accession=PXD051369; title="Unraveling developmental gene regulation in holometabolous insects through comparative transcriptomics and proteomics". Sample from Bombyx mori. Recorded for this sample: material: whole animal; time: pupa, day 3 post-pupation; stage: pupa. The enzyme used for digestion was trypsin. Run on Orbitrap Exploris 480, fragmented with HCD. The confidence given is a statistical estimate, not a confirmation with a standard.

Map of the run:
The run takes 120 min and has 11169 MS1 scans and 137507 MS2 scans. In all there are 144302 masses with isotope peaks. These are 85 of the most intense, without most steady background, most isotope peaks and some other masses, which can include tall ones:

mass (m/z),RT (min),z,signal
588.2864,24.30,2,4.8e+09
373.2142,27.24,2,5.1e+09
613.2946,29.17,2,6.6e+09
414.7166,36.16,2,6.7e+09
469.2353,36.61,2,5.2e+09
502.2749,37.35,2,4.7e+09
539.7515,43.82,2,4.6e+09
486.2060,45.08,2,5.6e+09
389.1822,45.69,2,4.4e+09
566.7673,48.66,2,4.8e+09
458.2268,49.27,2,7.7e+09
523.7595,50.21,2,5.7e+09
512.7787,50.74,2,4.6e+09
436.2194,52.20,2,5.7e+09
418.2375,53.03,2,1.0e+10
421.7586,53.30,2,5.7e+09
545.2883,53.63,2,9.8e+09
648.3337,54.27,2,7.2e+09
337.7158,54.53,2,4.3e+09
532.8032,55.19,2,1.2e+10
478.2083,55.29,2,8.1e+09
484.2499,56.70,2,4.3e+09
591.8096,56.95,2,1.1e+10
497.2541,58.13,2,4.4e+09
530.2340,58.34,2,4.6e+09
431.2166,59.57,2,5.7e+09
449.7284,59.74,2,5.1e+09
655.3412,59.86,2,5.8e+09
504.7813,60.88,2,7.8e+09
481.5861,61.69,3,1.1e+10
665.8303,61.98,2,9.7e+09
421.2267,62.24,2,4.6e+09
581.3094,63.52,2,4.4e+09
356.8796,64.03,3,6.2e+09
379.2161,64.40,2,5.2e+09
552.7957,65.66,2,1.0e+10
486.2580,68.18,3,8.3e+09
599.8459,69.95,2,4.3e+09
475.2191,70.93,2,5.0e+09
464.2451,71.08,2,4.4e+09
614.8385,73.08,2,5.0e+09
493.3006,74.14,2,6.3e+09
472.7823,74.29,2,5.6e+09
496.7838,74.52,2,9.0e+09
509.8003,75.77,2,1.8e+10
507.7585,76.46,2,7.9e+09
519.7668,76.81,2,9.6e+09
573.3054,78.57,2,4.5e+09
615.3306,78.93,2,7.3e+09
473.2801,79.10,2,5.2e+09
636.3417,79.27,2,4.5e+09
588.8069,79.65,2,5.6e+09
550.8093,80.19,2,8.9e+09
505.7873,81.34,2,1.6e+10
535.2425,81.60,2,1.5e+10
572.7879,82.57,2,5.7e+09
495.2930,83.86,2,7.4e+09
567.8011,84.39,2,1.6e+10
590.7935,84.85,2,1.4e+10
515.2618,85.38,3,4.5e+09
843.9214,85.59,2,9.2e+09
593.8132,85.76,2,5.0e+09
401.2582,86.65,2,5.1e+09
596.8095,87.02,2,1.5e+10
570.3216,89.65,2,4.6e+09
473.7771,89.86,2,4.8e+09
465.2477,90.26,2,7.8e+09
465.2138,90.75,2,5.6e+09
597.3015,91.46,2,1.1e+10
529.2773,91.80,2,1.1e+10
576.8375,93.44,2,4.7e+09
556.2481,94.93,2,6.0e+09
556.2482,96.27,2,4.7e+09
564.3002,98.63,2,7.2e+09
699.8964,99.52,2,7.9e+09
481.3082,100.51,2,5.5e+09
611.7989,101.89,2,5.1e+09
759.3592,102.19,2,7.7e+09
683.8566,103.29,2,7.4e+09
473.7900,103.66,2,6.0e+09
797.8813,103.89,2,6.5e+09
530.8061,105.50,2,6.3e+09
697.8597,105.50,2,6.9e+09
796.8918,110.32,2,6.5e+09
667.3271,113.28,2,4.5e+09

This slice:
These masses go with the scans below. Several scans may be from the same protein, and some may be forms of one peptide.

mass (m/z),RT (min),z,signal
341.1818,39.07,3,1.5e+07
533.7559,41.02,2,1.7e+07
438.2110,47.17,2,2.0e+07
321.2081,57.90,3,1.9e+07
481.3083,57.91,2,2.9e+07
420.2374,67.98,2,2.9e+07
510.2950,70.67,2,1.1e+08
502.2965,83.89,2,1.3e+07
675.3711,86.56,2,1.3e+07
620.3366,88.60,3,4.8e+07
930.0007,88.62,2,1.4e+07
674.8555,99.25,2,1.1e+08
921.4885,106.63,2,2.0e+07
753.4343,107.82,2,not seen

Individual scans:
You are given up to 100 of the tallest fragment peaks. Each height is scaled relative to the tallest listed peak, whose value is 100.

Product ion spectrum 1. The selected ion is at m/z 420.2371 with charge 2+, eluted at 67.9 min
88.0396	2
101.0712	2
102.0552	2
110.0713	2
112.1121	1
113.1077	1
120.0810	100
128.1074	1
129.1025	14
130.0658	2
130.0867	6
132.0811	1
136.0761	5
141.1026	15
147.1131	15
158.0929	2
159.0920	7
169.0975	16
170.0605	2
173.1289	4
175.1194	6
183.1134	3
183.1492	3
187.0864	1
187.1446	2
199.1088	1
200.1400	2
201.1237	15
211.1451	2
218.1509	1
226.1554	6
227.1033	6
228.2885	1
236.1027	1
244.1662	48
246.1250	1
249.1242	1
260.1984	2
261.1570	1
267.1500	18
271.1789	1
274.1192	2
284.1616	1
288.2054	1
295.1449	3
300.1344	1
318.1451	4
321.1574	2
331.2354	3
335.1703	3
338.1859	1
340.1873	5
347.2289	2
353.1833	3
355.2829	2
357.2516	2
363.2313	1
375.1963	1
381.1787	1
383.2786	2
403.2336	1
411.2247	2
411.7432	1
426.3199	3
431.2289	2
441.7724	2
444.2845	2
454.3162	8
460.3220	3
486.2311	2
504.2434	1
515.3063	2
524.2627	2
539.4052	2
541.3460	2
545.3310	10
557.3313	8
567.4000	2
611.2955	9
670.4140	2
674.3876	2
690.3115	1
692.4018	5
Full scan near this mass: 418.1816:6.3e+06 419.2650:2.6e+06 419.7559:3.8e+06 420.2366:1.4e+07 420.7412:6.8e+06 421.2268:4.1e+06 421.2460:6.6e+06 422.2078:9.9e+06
Possible peptides:
1. FFTSIPK [0.99]
From: Juvenile hormone binding protein (101736376, A0A8R2AR89)
Peak identities:
m/z 120.0810: imm(F)
m/z 129.1025: y1-H2O
m/z 130.0867: y1-NH3
m/z 147.1131: y1
m/z 173.1289: internal SI-CO
m/z 183.1134: internal SI-H2O
m/z 183.1492: internal IP-CO
m/z 201.1237: internal SI
m/z 211.1451: internal IP
m/z 226.1554: y2-H2O
m/z 244.1662: y2
m/z 249.1242: internal FT
m/z 267.1500: a2
m/z 295.1449: b2
m/z 357.2516: y3
m/z 444.2845: y4
m/z 545.3310: y5
m/z 674.3876: y6-H2O
m/z 692.4018: y6

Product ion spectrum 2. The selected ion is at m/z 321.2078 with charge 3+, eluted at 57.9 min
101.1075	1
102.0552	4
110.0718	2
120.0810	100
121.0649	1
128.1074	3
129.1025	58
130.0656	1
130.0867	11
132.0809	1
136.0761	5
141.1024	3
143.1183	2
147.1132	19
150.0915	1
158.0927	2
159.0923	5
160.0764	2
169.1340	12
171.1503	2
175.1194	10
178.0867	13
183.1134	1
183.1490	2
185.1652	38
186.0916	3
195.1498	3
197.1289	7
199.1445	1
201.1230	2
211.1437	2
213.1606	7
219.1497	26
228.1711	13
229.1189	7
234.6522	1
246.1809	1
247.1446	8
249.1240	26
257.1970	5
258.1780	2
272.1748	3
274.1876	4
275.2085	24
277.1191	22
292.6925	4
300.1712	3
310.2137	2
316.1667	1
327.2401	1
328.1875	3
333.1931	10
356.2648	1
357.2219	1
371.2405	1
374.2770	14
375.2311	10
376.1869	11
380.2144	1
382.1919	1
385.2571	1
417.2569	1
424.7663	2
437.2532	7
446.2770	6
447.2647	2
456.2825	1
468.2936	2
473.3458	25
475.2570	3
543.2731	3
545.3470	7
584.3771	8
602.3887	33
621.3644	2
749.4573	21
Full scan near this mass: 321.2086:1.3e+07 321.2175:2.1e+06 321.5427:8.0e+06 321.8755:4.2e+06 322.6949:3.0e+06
Possible peptides:
1. LVFEVVKK [0.99]
From: Juvenile hormone binding protein (101736376, A0A8R2AR89)
Peak identities:
m/z 101.1075: imm(K)
m/z 102.0552: imm(E)
m/z 120.0810: imm(F)
m/z 129.1025: y1-H2O
m/z 130.0867: y1-NH3
m/z 147.1132: y1
m/z 171.1503: internal VV-CO
m/z 185.1652: a2
m/z 195.1498: b2-H2O
m/z 199.1445: internal VV
m/z 201.1230: internal EV-CO
m/z 213.1606: b2
m/z 219.1497: internal VF-CO
m/z 228.1711: internal VK
m/z 229.1189: internal EV
m/z 247.1446: internal VF
m/z 249.1240: internal FE-CO
m/z 257.1970: y2-H2O
m/z 275.2085: y2
m/z 277.1191: internal FE
m/z 292.6925: y5-H2O++
m/z 327.2401: internal VVK
m/z 328.1875: internal EVV
m/z 356.2648: y3-H2O
m/z 374.2770: y3
m/z 375.2311: y6++
m/z 376.1869: internal VFE
m/z 424.7663: y7++
m/z 456.2825: internal EVVK
m/z 473.3458: y4
m/z 475.2570: internal VFEV
m/z 584.3771: y5-H2O
m/z 602.3887: y5
m/z 749.4573: y6

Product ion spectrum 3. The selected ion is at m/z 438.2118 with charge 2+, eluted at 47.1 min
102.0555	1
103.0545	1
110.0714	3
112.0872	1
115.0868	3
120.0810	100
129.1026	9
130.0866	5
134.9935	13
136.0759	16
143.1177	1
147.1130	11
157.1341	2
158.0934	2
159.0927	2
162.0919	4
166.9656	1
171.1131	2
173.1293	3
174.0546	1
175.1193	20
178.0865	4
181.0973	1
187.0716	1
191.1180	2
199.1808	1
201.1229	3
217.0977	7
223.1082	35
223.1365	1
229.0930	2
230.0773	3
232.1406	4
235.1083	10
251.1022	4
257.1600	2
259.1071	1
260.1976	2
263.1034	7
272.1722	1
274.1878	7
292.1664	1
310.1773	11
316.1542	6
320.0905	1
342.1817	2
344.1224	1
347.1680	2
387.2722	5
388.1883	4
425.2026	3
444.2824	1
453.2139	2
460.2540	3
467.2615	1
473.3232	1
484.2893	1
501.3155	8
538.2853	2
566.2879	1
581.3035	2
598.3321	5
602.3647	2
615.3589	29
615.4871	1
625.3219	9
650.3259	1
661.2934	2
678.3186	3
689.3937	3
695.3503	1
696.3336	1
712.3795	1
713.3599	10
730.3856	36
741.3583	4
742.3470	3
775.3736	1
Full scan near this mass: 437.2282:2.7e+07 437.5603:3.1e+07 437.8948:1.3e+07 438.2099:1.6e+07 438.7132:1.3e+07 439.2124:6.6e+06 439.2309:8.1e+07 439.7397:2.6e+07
Possible peptides:
1. SYSLDYK [0.98]
From: Juvenile hormone binding protein (101736376, A0A8R2AR89)
Peak identities:
m/z 129.1026: y1-H2O
m/z 130.0866: y1-NH3
m/z 136.0759: imm(Y)
m/z 147.1130: y1
m/z 223.1082: a2
m/z 251.1022: b2
m/z 292.1664: y2-H2O
m/z 310.1773: y2
m/z 425.2026: y3
m/z 538.2853: y4
m/z 625.3219: y5

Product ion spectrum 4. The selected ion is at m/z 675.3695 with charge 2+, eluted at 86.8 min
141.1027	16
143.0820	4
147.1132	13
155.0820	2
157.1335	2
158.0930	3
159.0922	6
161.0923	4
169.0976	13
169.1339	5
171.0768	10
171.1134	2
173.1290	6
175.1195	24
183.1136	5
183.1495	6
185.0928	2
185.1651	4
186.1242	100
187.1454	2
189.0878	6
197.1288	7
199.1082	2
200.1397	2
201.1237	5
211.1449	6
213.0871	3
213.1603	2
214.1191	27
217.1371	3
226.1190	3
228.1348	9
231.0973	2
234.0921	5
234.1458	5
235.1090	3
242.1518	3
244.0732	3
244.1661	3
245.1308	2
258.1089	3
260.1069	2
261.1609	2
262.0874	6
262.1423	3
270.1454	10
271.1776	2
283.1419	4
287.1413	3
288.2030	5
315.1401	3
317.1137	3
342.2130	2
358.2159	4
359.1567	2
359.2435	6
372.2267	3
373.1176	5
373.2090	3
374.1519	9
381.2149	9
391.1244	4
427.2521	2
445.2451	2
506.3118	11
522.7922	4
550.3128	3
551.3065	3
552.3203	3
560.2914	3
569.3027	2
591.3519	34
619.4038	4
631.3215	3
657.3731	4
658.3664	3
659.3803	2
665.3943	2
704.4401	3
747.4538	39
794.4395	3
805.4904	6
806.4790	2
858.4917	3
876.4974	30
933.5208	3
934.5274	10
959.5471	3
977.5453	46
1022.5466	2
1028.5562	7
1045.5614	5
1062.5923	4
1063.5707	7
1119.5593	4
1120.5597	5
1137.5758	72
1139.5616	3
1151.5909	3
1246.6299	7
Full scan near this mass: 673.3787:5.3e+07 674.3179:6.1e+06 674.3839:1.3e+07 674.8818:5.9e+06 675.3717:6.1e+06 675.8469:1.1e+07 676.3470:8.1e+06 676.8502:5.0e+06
Possible peptides:
1. STVQETIPIFSK [0.99]
From: Juvenile hormone binding protein (101736376, A0A8R2AR89)
Peak identities:
m/z 147.1132: y1
m/z 161.0923: a2
m/z 171.0768: b2-H2O
m/z 189.0878: b2
m/z 234.1458: y2
m/z 270.1454: b3-H2O
m/z 381.2149: y3
m/z 522.7922: y9-H2O++
m/z 591.3519: y5
m/z 704.4401: y6
m/z 805.4904: y7
m/z 934.5274: y8
m/z 1045.5614: y9-NH3
m/z 1062.5923: y9
Apparently also in the isolation window: NVC[Carbamidomethyl]TEAGLFAIR/2 at m/z 675.85, with y1 175.1195, b2 214.1191, y2 288.2030, y3 359.2435, b3 374.1519, y4 506.3118, y7 747.4538, y8 876.4974, y9 977.5453, y10 1137.5758

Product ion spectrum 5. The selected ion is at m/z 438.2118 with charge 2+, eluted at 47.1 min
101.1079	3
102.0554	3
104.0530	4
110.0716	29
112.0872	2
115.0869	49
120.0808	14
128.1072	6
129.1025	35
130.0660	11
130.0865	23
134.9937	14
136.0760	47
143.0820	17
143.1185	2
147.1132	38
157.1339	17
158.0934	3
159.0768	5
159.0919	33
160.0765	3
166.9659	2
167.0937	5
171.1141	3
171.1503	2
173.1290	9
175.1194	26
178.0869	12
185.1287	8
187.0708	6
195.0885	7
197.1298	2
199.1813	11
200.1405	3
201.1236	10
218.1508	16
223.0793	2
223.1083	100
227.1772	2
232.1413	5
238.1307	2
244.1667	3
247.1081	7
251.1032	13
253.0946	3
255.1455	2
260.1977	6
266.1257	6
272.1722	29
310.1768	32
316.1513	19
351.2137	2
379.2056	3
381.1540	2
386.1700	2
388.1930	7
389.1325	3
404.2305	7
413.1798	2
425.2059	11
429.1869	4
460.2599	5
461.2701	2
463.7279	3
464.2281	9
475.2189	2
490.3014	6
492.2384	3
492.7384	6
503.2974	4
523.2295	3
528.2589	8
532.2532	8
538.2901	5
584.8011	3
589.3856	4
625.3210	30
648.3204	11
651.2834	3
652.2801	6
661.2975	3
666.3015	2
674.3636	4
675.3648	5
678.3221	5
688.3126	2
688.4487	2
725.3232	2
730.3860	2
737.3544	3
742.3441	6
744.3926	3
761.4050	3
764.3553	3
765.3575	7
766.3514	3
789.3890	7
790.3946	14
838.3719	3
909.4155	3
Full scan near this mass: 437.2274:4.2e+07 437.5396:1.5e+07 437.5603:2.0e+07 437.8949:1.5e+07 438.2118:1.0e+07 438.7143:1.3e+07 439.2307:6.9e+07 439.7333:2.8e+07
Same precursor as scan 3 and at about the same time. The peaks in common include that scan's b2, y1, y2, y3, y4 and y5.
Possible peptides:
1. SYSLDYK [0.99]
From: Juvenile hormone binding protein (101736376, A0A8R2AR89)
Peak identities:
m/z 101.1079: imm(K)
m/z 129.1025: y1-H2O
m/z 130.0865: y1-NH3
m/z 136.0760: imm(Y)
m/z 147.1132: y1
m/z 223.1083: a2
m/z 251.1032: b2
m/z 310.1768: y2
m/z 316.1513: internal SLD
m/z 425.2059: y3
m/z 538.2901: y4
m/z 625.3210: y5
Apparently also in the isolation window: AAIAGHDGNVWAK/3 at m/z 437.23, with b2 143.0820, y2 218.1508, y3 404.2305, y4 503.2974, y6 674.3636, y7 789.3890

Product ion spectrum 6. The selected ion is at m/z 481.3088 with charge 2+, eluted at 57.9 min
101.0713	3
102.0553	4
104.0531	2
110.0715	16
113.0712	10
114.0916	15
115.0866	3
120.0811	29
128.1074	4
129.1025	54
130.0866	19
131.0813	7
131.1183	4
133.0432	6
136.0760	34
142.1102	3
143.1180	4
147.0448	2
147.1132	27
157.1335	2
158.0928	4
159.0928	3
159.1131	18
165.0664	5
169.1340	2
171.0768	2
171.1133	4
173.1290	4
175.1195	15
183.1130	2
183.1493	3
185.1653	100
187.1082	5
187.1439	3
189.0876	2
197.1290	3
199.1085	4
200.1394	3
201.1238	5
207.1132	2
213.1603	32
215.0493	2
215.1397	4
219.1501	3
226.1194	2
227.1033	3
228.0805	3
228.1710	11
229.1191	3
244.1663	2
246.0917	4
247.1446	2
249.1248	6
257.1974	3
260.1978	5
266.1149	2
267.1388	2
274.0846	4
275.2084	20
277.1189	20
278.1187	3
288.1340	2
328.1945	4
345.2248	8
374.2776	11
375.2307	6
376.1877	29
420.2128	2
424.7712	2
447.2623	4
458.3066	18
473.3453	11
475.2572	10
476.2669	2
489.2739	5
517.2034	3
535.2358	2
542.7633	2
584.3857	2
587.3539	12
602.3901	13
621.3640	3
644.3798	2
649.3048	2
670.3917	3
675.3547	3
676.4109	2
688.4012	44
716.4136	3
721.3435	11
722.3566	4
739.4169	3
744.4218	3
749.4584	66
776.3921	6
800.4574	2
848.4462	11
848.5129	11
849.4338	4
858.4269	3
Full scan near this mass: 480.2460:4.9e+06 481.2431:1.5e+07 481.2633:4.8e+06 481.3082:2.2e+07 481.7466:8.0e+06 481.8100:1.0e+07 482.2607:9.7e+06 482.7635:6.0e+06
The same neutral mass as scan 2, at another charge and at about the same time. Shared peaks include that scan's y1, y2, y3, y4, y5, y6, y6++ and y7++.
Possible peptides:
1. LVFEVVKK [0.99]
From: Juvenile hormone binding protein (101736376, A0A8R2AR89)
Peak identities:
m/z 102.0553: imm(E)
m/z 120.0811: imm(F)
m/z 129.1025: y1-H2O
m/z 130.0866: y1-NH3
m/z 147.1132: y1
m/z 185.1653: a2
m/z 213.1603: b2
m/z 257.1974: y2-H2O
m/z 275.2084: y2
m/z 374.2776: y3
m/z 375.2307: y6++
m/z 376.1877: internal VFE
m/z 424.7712: y7++
m/z 473.3453: y4
m/z 475.2572: internal VFEV
m/z 489.2739: b4
m/z 602.3901: y5
m/z 749.4584: y6

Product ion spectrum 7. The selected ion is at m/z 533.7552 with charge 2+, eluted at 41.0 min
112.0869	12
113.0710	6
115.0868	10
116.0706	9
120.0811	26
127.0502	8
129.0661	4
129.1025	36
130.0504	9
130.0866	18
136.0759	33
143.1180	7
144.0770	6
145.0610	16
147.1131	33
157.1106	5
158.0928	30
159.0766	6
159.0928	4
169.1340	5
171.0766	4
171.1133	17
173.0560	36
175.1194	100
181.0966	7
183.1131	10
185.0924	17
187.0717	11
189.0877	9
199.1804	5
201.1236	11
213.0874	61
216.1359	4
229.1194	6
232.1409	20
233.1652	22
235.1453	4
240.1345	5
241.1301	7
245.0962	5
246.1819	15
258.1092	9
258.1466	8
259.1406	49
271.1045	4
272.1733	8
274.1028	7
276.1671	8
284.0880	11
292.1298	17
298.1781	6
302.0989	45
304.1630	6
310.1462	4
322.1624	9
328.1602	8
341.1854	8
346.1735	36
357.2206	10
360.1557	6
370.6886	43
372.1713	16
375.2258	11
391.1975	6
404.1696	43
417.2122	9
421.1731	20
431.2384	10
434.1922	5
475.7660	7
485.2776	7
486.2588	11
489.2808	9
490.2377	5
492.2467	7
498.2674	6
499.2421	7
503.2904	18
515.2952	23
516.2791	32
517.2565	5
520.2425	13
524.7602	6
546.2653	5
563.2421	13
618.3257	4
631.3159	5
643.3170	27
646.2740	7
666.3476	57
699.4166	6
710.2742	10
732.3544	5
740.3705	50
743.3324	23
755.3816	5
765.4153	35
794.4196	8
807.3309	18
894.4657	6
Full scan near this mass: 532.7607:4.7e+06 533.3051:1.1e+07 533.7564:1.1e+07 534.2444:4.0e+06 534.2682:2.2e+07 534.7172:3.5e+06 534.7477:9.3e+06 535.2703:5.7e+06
Possible peptides:
1. DGEVYQEVK [0.99]
From: Juvenile hormone binding protein (101736376, A0A8R2AR89)
Peak identities:
m/z 129.1025: y1-H2O
m/z 130.0866: y1-NH3
m/z 136.0759: imm(Y)
m/z 145.0610: a2
m/z 147.1131: y1
m/z 173.0560: b2
m/z 246.1819: y2
m/z 274.1028: a3
m/z 284.0880: b3-H2O
m/z 302.0989: b3
m/z 375.2258: y3
m/z 391.1975: internal VYQ
m/z 421.1731: internal YQE
m/z 485.2776: y4-H2O
m/z 486.2588: y4-NH3
m/z 520.2425: internal EVYQ
m/z 666.3476: y5
m/z 765.4153: y6
m/z 894.4657: y7

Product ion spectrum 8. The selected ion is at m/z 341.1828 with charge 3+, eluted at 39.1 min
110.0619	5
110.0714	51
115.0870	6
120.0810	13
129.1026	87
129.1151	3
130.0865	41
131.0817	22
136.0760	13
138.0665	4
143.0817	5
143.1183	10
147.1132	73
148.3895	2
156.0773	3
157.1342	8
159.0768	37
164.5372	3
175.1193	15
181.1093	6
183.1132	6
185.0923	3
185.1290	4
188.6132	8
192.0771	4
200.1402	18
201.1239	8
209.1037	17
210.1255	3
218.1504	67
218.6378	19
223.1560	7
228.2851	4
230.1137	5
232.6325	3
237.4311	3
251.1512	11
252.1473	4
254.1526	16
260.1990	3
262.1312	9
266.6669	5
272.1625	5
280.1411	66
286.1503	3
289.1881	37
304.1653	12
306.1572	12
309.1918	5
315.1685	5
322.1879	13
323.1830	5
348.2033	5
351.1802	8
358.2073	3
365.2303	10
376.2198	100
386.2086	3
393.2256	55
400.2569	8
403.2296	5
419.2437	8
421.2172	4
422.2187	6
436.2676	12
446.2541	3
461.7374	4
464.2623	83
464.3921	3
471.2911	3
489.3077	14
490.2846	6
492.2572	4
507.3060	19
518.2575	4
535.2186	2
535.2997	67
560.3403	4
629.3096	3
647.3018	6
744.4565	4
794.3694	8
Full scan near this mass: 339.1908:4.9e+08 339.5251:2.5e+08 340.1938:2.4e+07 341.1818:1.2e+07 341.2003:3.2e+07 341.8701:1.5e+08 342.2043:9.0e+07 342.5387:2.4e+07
Possible peptides:
1. VKFEDVER [0.90]
From: Juvenile hormone binding protein (101736376, A0A8R2AR89)
Peak identities:
m/z 120.0810: imm(F)
m/z 129.1151: imm(R)
m/z 175.1193: y1
m/z 286.1503: y2-H2O
m/z 304.1653: y2
m/z 351.1802: b6-NH3++
m/z 386.2086: y3-NH3
m/z 403.2296: y3
m/z 461.7374: y7++
m/z 518.2575: y4
m/z 647.3018: y5
m/z 794.3694: y6
Apparently also in the isolation window: AAHLAALSAAK/3 at m/z 341.87, with b2 143.0817, y1 147.1132, y2 218.1504, b3 280.1411, y3 289.1881, y4 376.2198, b4 393.2256, b5 464.2623, y5 489.3077, b6 535.2997, y6 560.3403

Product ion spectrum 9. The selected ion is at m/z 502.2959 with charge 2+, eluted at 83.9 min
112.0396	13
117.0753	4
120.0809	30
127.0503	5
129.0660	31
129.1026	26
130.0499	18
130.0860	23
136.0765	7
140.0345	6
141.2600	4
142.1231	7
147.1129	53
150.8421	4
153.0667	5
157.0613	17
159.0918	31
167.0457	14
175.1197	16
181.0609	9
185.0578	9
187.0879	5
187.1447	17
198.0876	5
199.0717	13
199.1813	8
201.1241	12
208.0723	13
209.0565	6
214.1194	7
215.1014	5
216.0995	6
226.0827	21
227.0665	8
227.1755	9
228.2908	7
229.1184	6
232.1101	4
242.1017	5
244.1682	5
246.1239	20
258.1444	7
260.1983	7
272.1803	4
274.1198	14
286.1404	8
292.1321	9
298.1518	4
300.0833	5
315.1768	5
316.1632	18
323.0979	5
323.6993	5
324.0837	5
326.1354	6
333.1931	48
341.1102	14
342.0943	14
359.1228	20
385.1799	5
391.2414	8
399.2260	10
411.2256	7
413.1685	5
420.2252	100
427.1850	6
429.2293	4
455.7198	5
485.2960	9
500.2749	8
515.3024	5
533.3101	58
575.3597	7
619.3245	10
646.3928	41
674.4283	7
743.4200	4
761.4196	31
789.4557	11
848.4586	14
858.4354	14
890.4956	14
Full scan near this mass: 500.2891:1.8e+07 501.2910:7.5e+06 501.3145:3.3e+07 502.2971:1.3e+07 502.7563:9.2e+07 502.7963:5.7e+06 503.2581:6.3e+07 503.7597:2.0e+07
Possible peptides:
1. ITDVALMLK [0.99]
From: Juvenile hormone binding protein (101736376, A0A8R2AR89)
Peak identities:
m/z 129.1026: y1-H2O
m/z 130.0860: y1-NH3
m/z 147.1129: y1
m/z 187.1447: a2
m/z 260.1983: y2
m/z 391.2414: y3
m/z 411.2256: b4-H2O
m/z 429.2293: b4
m/z 500.2749: b5
m/z 575.3597: y5
m/z 674.4283: y6
m/z 789.4557: y7
m/z 890.4956: y8

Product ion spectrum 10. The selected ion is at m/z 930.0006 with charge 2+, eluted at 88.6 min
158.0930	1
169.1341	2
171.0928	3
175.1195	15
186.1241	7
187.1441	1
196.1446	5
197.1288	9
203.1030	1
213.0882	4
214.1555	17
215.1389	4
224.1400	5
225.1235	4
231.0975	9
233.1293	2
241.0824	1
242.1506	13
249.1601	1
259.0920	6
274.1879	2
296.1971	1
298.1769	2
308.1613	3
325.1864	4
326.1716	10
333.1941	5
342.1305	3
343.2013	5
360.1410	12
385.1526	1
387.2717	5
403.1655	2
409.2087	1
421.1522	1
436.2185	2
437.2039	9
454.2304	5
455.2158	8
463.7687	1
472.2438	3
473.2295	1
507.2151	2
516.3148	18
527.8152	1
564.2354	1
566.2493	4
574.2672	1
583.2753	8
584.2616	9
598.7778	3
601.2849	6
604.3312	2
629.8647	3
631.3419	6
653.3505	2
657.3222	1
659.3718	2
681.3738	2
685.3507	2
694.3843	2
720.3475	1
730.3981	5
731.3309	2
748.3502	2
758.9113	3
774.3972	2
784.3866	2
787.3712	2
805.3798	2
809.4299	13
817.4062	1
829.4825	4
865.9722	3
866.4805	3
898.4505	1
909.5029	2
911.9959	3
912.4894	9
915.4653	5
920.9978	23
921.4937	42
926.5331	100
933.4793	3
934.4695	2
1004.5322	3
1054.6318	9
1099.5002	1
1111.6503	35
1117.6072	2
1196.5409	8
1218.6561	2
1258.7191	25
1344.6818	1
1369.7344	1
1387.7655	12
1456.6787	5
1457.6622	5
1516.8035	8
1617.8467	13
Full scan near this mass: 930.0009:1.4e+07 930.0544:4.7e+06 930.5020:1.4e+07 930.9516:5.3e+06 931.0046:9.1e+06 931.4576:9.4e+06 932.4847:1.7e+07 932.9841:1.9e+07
Possible peptides:
1. QLTEEFGKPVVDELVR [0.99]
From: Juvenile hormone binding protein (101736376, A0A8R2AR89)
Peak identities:
m/z 158.0930: y1-NH3
m/z 169.1341: internal PV-CO
m/z 175.1195: y1
m/z 186.1241: internal GK
m/z 187.1441: internal LT-CO
m/z 197.1288: internal PV
m/z 203.1030: internal TE-CO
m/z 213.0882: internal TE-H2O
m/z 214.1555: a2
m/z 215.1389: internal LT
m/z 224.1400: b2-H2O
m/z 225.1235: b2-NH3
m/z 231.0975: internal TE
m/z 241.0824: internal EE-H2O
m/z 242.1506: b2
m/z 259.0920: internal EE
m/z 274.1879: y2
m/z 296.1971: internal PVV
m/z 325.1864: b3-H2O
m/z 326.1716: b3-NH3
m/z 333.1941: internal FGK
m/z 342.1305: internal TEE-H2O
m/z 343.2013: b3
m/z 360.1410: internal TEE
m/z 387.2717: y3
m/z 454.2304: b4-H2O
m/z 455.2158: b4-NH3
m/z 463.7687: y8++
m/z 472.2438: b4
m/z 516.3148: y4
m/z 527.8152: y9++
m/z 583.2753: b5-H2O
m/z 584.2616: b5-NH3
m/z 601.2849: b5
m/z 629.8647: y11++
m/z 631.3419: y5
m/z 653.3505: internal PVVDEL
m/z 694.3843: y12++
m/z 731.3309: b6-NH3
m/z 748.3502: b6
m/z 758.9113: y13++
m/z 787.3712: b7-H2O
m/z 805.3798: b7
m/z 809.4299: y14++
m/z 829.4825: y7
m/z 865.9722: y15++
m/z 866.4805: y15++ isotope
m/z 909.5029: y8-NH3
m/z 915.4653: b8-H2O
m/z 920.9978: p-H2O++
m/z 921.4937: p-NH3++
m/z 926.5331: y8
m/z 933.4793: b8
m/z 1054.6318: y9
m/z 1111.6503: y10
m/z 1258.7191: y11
m/z 1369.7344: y12-H2O
m/z 1387.7655: y12
m/z 1516.8035: y13
m/z 1617.8467: y14

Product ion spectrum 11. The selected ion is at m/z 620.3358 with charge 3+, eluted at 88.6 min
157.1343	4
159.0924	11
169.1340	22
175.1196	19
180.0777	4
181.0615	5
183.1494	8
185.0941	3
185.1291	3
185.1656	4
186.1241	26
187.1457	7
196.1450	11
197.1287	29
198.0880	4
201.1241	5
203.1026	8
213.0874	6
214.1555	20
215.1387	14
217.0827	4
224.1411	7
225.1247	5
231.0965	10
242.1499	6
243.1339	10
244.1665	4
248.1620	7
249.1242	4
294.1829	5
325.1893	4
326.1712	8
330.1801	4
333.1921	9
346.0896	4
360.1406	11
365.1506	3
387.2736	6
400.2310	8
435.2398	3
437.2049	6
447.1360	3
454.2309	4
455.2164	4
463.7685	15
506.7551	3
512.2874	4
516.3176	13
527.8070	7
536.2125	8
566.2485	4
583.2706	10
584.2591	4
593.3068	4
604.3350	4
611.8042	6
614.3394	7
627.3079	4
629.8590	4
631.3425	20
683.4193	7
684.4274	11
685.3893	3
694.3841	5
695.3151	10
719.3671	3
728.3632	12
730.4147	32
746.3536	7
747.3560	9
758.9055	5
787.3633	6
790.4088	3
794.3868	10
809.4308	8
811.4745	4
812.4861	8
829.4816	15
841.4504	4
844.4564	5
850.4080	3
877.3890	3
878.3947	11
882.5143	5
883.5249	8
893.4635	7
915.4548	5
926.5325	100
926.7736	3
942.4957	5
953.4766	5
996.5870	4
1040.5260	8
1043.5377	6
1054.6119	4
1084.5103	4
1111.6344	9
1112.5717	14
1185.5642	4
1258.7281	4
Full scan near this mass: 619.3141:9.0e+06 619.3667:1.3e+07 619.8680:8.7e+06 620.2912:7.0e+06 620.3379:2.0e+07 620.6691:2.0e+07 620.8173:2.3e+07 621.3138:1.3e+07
Same neutral mass as scan 10, in a different charge state and at about the same time. The peaks in common include scan 10's y9, y9++, y10, y11, y11++, y12++, y13++ and y14++.
Possible peptides:
1. QLTEEFGKPVVDELVR [0.99]
From: Juvenile hormone binding protein (101736376, A0A8R2AR89)
Peak identities:
m/z 169.1340: internal PV-CO
m/z 175.1196: y1
m/z 186.1241: internal GK
m/z 187.1457: internal LT-CO
m/z 197.1287: internal PV
m/z 203.1026: internal TE-CO
m/z 213.0874: internal TE-H2O
m/z 214.1555: a2
m/z 215.1387: internal LT
m/z 224.1411: b2-H2O
m/z 225.1247: b2-NH3
m/z 231.0965: internal TE
m/z 242.1499: b2
m/z 243.1339: internal EL
m/z 325.1893: b3-H2O
m/z 326.1712: b3-NH3
m/z 333.1921: internal FGK
m/z 360.1406: internal TEE
m/z 387.2736: y3
m/z 454.2309: b4-H2O
m/z 455.2164: b4-NH3
m/z 463.7685: y8++
m/z 506.7551: b9-H2O++
m/z 516.3176: y4
m/z 527.8070: y9++
m/z 583.2706: b5-H2O
m/z 584.2591: b5-NH3
m/z 614.3394: p-H2O+++
m/z 629.8590: y11++
m/z 631.3425: y5
m/z 685.3893: y12-H2O++
m/z 694.3841: y12++
m/z 728.3632: b13-NH3++
m/z 730.4147: y6
m/z 758.9055: y13++
m/z 787.3633: b7-H2O
m/z 809.4308: y14++
m/z 811.4745: y7-H2O
m/z 829.4816: y7
m/z 915.4548: b8-H2O
m/z 926.5325: y8
m/z 1054.6119: y9
m/z 1111.6344: y10
m/z 1112.5717: b10-NH3
m/z 1258.7281: y11

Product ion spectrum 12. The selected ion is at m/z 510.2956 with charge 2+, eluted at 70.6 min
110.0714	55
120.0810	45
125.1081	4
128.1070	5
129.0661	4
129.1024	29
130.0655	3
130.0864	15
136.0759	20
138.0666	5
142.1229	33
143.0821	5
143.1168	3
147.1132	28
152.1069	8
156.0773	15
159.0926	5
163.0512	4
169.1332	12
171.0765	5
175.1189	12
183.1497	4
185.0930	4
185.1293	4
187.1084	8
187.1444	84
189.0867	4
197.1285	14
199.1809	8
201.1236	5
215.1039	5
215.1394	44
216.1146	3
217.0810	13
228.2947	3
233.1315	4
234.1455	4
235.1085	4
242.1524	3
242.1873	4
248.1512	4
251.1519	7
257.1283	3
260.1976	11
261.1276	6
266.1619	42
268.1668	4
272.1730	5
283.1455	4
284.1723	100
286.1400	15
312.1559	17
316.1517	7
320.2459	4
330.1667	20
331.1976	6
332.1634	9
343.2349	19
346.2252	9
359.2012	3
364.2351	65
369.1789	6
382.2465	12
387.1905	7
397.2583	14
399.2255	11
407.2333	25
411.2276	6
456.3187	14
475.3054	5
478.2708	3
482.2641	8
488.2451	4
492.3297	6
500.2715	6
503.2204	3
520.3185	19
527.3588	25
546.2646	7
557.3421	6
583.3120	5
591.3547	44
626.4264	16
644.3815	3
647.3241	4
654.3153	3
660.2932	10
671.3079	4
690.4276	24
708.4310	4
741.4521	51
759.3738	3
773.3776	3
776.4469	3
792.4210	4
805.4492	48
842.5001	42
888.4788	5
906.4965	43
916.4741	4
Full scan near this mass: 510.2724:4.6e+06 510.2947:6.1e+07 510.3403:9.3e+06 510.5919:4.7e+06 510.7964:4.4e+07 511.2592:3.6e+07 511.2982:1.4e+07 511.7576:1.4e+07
Relative to scan 9, this peptide measures about 16.00 Da heavier. Recurring here: that scan's b5, y1 and y2. Shifted by that mass: that scan's y3 to 407.2333, y5 to 591.3547, y6 to 690.4276, y7 to 805.4492, y8 to 906.4965.
Possible peptides:
1. ITDVALM[Oxidation]LK [0.99]
From: Juvenile hormone binding protein (101736376, A0A8R2AR89)
Peak identities:
m/z 129.1024: y1-H2O
m/z 130.0864: y1-NH3
m/z 147.1132: y1
m/z 187.1444: a2
m/z 197.1285: b2-H2O
m/z 215.1394: b2
m/z 242.1873: y2-H2O
m/z 260.1976: y2
m/z 286.1400: internal DVA
m/z 312.1559: b3-H2O
m/z 316.1517: internal TDV
m/z 330.1667: b3
m/z 332.1634: internal ALM[Oxidation]
m/z 343.2349: y3-CH4SO
m/z 387.1905: internal TDVA
m/z 399.2255: internal DVAL
m/z 407.2333: y3
m/z 411.2276: b4-H2O
m/z 456.3187: y4-CH4SO
m/z 482.2641: b5-H2O
m/z 500.2715: b5
m/z 520.3185: y4
m/z 527.3588: y5-CH4SO
m/z 591.3547: y5
m/z 626.4264: y6-CH4SO
m/z 690.4276: y6
m/z 741.4521: y7-CH4SO
m/z 805.4492: y7
m/z 842.5001: y8-CH4SO
m/z 906.4965: y8

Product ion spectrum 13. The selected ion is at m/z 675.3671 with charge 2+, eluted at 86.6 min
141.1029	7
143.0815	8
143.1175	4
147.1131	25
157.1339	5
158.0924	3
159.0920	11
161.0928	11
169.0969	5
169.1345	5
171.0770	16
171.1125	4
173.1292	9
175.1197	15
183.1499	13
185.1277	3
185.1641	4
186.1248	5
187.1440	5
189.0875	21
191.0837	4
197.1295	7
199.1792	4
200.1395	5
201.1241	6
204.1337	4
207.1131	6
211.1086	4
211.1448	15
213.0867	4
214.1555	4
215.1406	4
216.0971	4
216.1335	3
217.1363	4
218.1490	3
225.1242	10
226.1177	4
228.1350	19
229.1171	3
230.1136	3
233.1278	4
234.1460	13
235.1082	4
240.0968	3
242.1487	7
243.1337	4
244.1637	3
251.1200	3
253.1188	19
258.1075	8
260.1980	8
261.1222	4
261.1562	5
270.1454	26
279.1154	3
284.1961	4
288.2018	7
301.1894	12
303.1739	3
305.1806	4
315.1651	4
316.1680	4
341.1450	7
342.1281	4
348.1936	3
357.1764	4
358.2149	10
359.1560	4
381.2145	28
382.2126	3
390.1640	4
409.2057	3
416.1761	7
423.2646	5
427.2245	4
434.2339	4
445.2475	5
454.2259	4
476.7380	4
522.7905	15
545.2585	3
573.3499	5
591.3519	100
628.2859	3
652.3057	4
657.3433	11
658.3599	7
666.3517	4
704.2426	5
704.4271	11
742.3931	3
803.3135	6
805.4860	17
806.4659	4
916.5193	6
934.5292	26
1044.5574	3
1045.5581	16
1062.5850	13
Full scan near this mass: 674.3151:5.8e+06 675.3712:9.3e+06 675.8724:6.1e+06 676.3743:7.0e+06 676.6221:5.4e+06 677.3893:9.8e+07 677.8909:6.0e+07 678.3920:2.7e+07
The same precursor as scan 4 and at about the same time. The peaks in common include that scan's b2, y1, y2, y3, y5, y7, y8 and y9.
Possible peptides:
1. STVQETIPIFSK [0.99]
From: Juvenile hormone binding protein (101736376, A0A8R2AR89)
Peak identities:
m/z 147.1131: y1
m/z 161.0928: a2
m/z 171.0770: b2-H2O
m/z 173.1292: internal TV-CO
m/z 183.1499: internal IP-CO
m/z 187.1440: internal TI-CO
m/z 189.0875: b2
m/z 197.1295: internal TI-H2O
m/z 200.1395: internal VQ-CO
m/z 201.1241: internal TV
m/z 207.1131: internal FS-CO
m/z 211.1448: internal IP
m/z 215.1406: internal TI
m/z 216.1335: y2-H2O
m/z 228.1350: internal VQ
m/z 230.1136: internal QE-CO
m/z 234.1460: y2
m/z 235.1082: internal FS
m/z 240.0968: internal QE-H2O
m/z 258.1075: internal QE
m/z 270.1454: b3-H2O
m/z 341.1450: internal QET-H2O
m/z 348.1936: internal IFS
m/z 357.1764: internal VQE
m/z 358.2149: internal PIF
m/z 359.1560: internal QET
m/z 381.2145: y3
m/z 445.2475: internal PIFS
m/z 522.7905: y9-H2O++
m/z 545.2585: b5
m/z 591.3519: y5
m/z 805.4860: y7
m/z 916.5193: y8-H2O
m/z 934.5292: y8
m/z 1045.5581: y9-NH3
m/z 1062.5850: y9

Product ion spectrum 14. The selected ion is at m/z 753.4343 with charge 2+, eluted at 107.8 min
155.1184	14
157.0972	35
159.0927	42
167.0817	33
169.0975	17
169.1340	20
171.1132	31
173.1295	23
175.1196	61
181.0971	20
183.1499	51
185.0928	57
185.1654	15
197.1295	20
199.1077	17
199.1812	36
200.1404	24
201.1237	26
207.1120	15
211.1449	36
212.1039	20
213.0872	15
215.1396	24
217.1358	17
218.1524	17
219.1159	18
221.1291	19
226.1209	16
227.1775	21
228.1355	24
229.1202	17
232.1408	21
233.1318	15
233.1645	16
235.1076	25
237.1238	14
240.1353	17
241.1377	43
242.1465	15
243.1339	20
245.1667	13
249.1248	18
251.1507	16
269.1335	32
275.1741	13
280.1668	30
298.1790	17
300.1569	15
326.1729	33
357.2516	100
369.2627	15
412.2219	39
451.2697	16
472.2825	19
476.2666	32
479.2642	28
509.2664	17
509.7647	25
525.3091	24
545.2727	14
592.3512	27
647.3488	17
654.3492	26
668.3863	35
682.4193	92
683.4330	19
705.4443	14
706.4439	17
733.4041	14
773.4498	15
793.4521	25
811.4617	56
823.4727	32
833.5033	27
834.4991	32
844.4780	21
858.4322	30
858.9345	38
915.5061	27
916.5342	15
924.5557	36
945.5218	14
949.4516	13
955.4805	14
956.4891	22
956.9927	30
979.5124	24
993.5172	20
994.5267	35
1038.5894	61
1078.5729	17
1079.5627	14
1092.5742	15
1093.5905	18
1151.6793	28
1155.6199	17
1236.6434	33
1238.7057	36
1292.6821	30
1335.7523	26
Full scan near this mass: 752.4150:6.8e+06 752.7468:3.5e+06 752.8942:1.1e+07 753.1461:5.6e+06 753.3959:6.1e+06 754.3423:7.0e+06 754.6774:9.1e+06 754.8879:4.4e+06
Possible peptides:
1. GIPSLNIEPIDPLK [0.99]
From: Juvenile hormone binding protein (101736376, A0A8R2AR89)
Peak identities:
m/z 171.1132: b2
m/z 280.1668: internal IPS-H2O
m/z 298.1790: internal IPS
m/z 326.1729: internal PID
m/z 357.2516: y3
m/z 412.2219: internal PSLN
m/z 472.2825: y4
m/z 525.3091: internal PSLNI
m/z 654.3492: internal PSLNIE
m/z 668.3863: y12++
m/z 682.4193: y6
m/z 793.4521: y7-H2O
m/z 811.4617: y7
m/z 924.5557: y8
m/z 1038.5894: y9
m/z 1151.6793: y10
m/z 1238.7057: y11
m/z 1335.7523: y12

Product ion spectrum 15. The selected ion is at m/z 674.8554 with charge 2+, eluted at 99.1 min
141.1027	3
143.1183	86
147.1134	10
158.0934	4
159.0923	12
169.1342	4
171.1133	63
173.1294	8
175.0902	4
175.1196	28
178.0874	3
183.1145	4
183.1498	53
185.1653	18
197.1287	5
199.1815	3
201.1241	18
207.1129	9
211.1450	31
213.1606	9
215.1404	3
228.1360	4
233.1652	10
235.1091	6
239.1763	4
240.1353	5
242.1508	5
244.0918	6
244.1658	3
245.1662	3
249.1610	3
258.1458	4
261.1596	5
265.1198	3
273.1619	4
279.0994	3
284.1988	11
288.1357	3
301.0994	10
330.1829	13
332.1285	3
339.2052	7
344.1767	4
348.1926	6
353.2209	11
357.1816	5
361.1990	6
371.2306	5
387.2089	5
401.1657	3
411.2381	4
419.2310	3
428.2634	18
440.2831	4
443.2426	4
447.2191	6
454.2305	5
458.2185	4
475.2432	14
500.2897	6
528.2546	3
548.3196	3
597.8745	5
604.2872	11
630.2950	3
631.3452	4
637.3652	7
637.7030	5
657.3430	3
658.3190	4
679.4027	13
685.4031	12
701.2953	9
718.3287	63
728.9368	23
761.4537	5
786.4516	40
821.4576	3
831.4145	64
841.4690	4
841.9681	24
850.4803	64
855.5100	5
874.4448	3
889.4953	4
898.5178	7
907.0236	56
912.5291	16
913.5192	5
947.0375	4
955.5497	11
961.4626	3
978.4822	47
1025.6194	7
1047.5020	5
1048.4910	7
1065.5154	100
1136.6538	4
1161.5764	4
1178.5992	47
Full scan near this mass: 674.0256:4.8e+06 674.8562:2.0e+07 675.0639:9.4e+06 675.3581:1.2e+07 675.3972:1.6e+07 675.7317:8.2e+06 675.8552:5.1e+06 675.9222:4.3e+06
Possible peptides:
1. AVLSFINENWR [0.99]
From: Juvenile hormone binding protein (101736376, A0A8R2AR89)
Peak identities:
m/z 143.1183: a2
m/z 158.0934: y1-NH3
m/z 159.0923: imm(W)
m/z 171.1133: b2
m/z 173.1294: internal LS-CO
m/z 175.1196: y1
m/z 183.1145: internal LS-H2O
m/z 185.1653: internal VL-CO
m/z 201.1241: internal LS
m/z 207.1129: internal SF-CO
m/z 213.1606: internal VL
m/z 228.1360: internal IN
m/z 233.1652: internal FI-CO
m/z 235.1091: internal SF
m/z 244.0918: internal NE
m/z 261.1596: internal FI
m/z 284.1988: b3
m/z 330.1829: internal LSF-H2O
m/z 344.1767: y2-NH3
m/z 348.1926: internal LSF
m/z 353.2209: b4-H2O
m/z 361.1990: y2
m/z 371.2306: b4
m/z 458.2185: y3-NH3
m/z 475.2432: y3
m/z 500.2897: b5-H2O
m/z 604.2872: y4
m/z 718.3287: y5
m/z 831.4145: y6
m/z 961.4626: y7-NH3
m/z 978.4822: y7
m/z 1047.5020: y8-H2O
m/z 1048.4910: y8-NH3
m/z 1065.5154: y8
m/z 1161.5764: y9-NH3
m/z 1178.5992: y9

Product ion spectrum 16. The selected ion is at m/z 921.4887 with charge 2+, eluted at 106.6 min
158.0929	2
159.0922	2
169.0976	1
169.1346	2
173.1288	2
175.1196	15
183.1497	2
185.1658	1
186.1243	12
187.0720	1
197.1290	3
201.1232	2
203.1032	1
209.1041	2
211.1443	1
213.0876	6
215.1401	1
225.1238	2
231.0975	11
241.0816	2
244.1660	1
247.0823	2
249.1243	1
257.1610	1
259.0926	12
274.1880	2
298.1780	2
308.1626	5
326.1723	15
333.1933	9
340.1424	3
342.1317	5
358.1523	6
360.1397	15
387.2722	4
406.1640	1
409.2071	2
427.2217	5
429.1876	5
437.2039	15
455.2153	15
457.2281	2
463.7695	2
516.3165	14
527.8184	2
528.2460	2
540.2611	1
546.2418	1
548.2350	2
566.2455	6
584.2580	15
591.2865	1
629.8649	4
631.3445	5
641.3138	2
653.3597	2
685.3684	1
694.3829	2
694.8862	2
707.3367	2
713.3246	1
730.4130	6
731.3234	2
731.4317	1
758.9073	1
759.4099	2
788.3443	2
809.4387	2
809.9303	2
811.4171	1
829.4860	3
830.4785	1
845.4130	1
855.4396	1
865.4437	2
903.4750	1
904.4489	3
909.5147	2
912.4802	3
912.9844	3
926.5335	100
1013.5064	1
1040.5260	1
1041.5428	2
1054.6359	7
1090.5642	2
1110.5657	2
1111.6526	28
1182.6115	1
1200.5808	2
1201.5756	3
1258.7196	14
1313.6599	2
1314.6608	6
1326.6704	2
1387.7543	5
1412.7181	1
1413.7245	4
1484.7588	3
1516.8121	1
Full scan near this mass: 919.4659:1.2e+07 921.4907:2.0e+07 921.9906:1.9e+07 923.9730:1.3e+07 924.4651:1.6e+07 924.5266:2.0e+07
Compared with scan 11, this peptide measures about 17.02 Da lighter. The peaks in common include scan 11's y9, y9++, y10, y11, y11++, y12++, y13++ and y14++. Moved by the same mass: that scan's b2 to 225.1238.
Possible peptides:
1. [Gln->pyro-Glu]-QLTEEFGKPVVDELVR [0.99]
From: Juvenile hormone binding protein (101736376, A0A8R2AR89)
Peak identities:
m/z 158.0929: y1-NH3
m/z 175.1196: y1
m/z 186.1243: internal GK
m/z 197.1290: a2
m/z 203.1032: internal TE-CO
m/z 213.0876: internal TE-H2O
m/z 215.1401: internal LT
m/z 225.1238: b2
m/z 231.0975: internal TE
m/z 241.0816: internal EE-H2O
m/z 257.1610: y2-NH3
m/z 259.0926: internal EE
m/z 274.1880: y2
m/z 298.1780: a3
m/z 308.1626: b3-H2O
m/z 326.1723: b3
m/z 333.1933: internal FGK
m/z 342.1317: internal TEE-H2O
m/z 360.1397: internal TEE
m/z 387.2722: y3
m/z 406.1640: internal EEF
m/z 427.2217: a4
m/z 437.2039: b4-H2O
m/z 455.2153: b4
m/z 457.2281: internal VDEL
m/z 463.7695: y8++
m/z 516.3165: y4
m/z 527.8184: y9++
m/z 566.2455: b5-H2O
m/z 584.2580: b5
m/z 629.8649: y11++
m/z 631.3445: y5
m/z 694.3829: y12++
m/z 694.8862: y12++ isotope
m/z 713.3246: b6-H2O
m/z 730.4130: y6
m/z 731.3234: b6
m/z 758.9073: y13++
m/z 759.4099: y13++ isotope
m/z 788.3443: b7
m/z 809.4387: y14++
m/z 829.4860: y7
m/z 909.5147: y8-NH3
m/z 912.4802: p-H2O++
m/z 912.9844: p-NH3++
m/z 926.5335: y8
m/z 1013.5064: b9
m/z 1054.6359: y9
m/z 1111.6526: y10
m/z 1258.7196: y11
m/z 1326.6704: b12
m/z 1387.7543: y12
m/z 1516.8121: y13

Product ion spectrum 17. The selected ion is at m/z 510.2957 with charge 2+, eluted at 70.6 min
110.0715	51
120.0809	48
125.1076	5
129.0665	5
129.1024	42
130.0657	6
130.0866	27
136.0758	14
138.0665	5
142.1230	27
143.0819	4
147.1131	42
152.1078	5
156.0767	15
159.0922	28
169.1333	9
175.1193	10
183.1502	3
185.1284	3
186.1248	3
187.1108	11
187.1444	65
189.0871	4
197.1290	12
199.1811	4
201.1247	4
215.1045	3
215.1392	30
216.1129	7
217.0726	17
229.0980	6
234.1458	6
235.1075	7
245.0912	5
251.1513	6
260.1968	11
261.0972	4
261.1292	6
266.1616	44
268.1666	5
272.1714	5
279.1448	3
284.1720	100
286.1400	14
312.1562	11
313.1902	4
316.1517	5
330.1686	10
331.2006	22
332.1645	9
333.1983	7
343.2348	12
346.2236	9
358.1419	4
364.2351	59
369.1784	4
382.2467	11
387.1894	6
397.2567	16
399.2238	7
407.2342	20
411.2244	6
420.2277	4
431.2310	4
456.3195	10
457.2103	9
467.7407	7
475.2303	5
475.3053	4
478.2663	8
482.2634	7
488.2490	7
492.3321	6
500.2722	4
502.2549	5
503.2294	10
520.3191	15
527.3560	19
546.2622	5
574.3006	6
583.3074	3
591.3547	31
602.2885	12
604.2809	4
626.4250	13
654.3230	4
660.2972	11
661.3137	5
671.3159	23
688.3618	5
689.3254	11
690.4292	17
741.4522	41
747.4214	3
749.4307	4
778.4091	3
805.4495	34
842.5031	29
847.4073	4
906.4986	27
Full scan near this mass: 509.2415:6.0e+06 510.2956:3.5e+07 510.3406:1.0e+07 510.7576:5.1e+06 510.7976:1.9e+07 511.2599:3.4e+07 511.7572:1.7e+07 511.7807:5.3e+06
Same precursor as scan 12 and at about the same time. Shared peaks include that scan's y1, y2, y3, y4, y5, y6, y7 and y8.
Possible peptides:
1. ITDVALM[Oxidation]LK [0.99]
From: Juvenile hormone binding protein (101736376, A0A8R2AR89)
Peak identities:
m/z 129.1024: y1-H2O
m/z 130.0866: y1-NH3
m/z 147.1131: y1
m/z 187.1444: a2
m/z 197.1290: b2-H2O
m/z 215.1392: b2
m/z 260.1968: y2
m/z 286.1400: internal DVA
m/z 312.1562: b3-H2O
m/z 316.1517: internal TDV
m/z 330.1686: b3
m/z 332.1645: internal ALM[Oxidation]
m/z 343.2348: y3-CH4SO
m/z 387.1894: internal TDVA
m/z 399.2238: internal DVAL
m/z 407.2342: y3
m/z 411.2244: b4-H2O
m/z 431.2310: internal VALM[Oxidation]
m/z 456.3195: y4-CH4SO
m/z 482.2634: b5-H2O
m/z 500.2722: b5
m/z 520.3191: y4
m/z 527.3560: y5-CH4SO
m/z 591.3547: y5
m/z 626.4250: y6-CH4SO
m/z 690.4292: y6
m/z 741.4522: y7-CH4SO
m/z 805.4495: y7
m/z 842.5031: y8-CH4SO
m/z 906.4986: y8

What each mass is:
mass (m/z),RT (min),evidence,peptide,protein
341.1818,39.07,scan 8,VKFEDVER,Juvenile hormone binding protein (A0A8R2AR89)
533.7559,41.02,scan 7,DGEVYQEVK,Juvenile hormone binding protein (A0A8R2AR89)
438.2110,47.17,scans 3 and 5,SYSLDYK,Juvenile hormone binding protein (A0A8R2AR89)
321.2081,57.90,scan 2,LVFEVVKK,Juvenile hormone binding protein (A0A8R2AR89)
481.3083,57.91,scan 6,LVFEVVKK,Juvenile hormone binding protein (A0A8R2AR89)
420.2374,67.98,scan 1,FFTSIPK,Juvenile hormone binding protein (A0A8R2AR89)
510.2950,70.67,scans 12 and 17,ITDVALM[Oxidation]LK,Juvenile hormone binding protein (A0A8R2AR89)
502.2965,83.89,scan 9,ITDVALMLK,Juvenile hormone binding protein (A0A8R2AR89)
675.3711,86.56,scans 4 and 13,STVQETIPIFSK,Juvenile hormone binding protein (A0A8R2AR89)
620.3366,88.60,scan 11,QLTEEFGKPVVDELVR,Juvenile hormone binding protein (A0A8R2AR89)
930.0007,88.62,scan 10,QLTEEFGKPVVDELVR,Juvenile hormone binding protein (A0A8R2AR89)
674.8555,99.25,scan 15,AVLSFINENWR,Juvenile hormone binding protein (A0A8R2AR89)
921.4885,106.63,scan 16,[Gln->pyro-Glu]-QLTEEFGKPVVDELVR,Juvenile hormone binding protein (A0A8R2AR89)
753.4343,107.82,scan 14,GIPSLNIEPIDPLK,Juvenile hormone binding protein (A0A8R2AR89)

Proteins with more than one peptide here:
- Scans 1, 2, 3, 4, 5, 6, 7, 8, 9, 10, 11, 12, 13, 14, 15, 16 and 17: 10 peptides of Juvenile hormone binding protein (101736376, A0A8R2AR89). These scans cover residues 41-66, 140-172 and 194-235 of its 241 residues.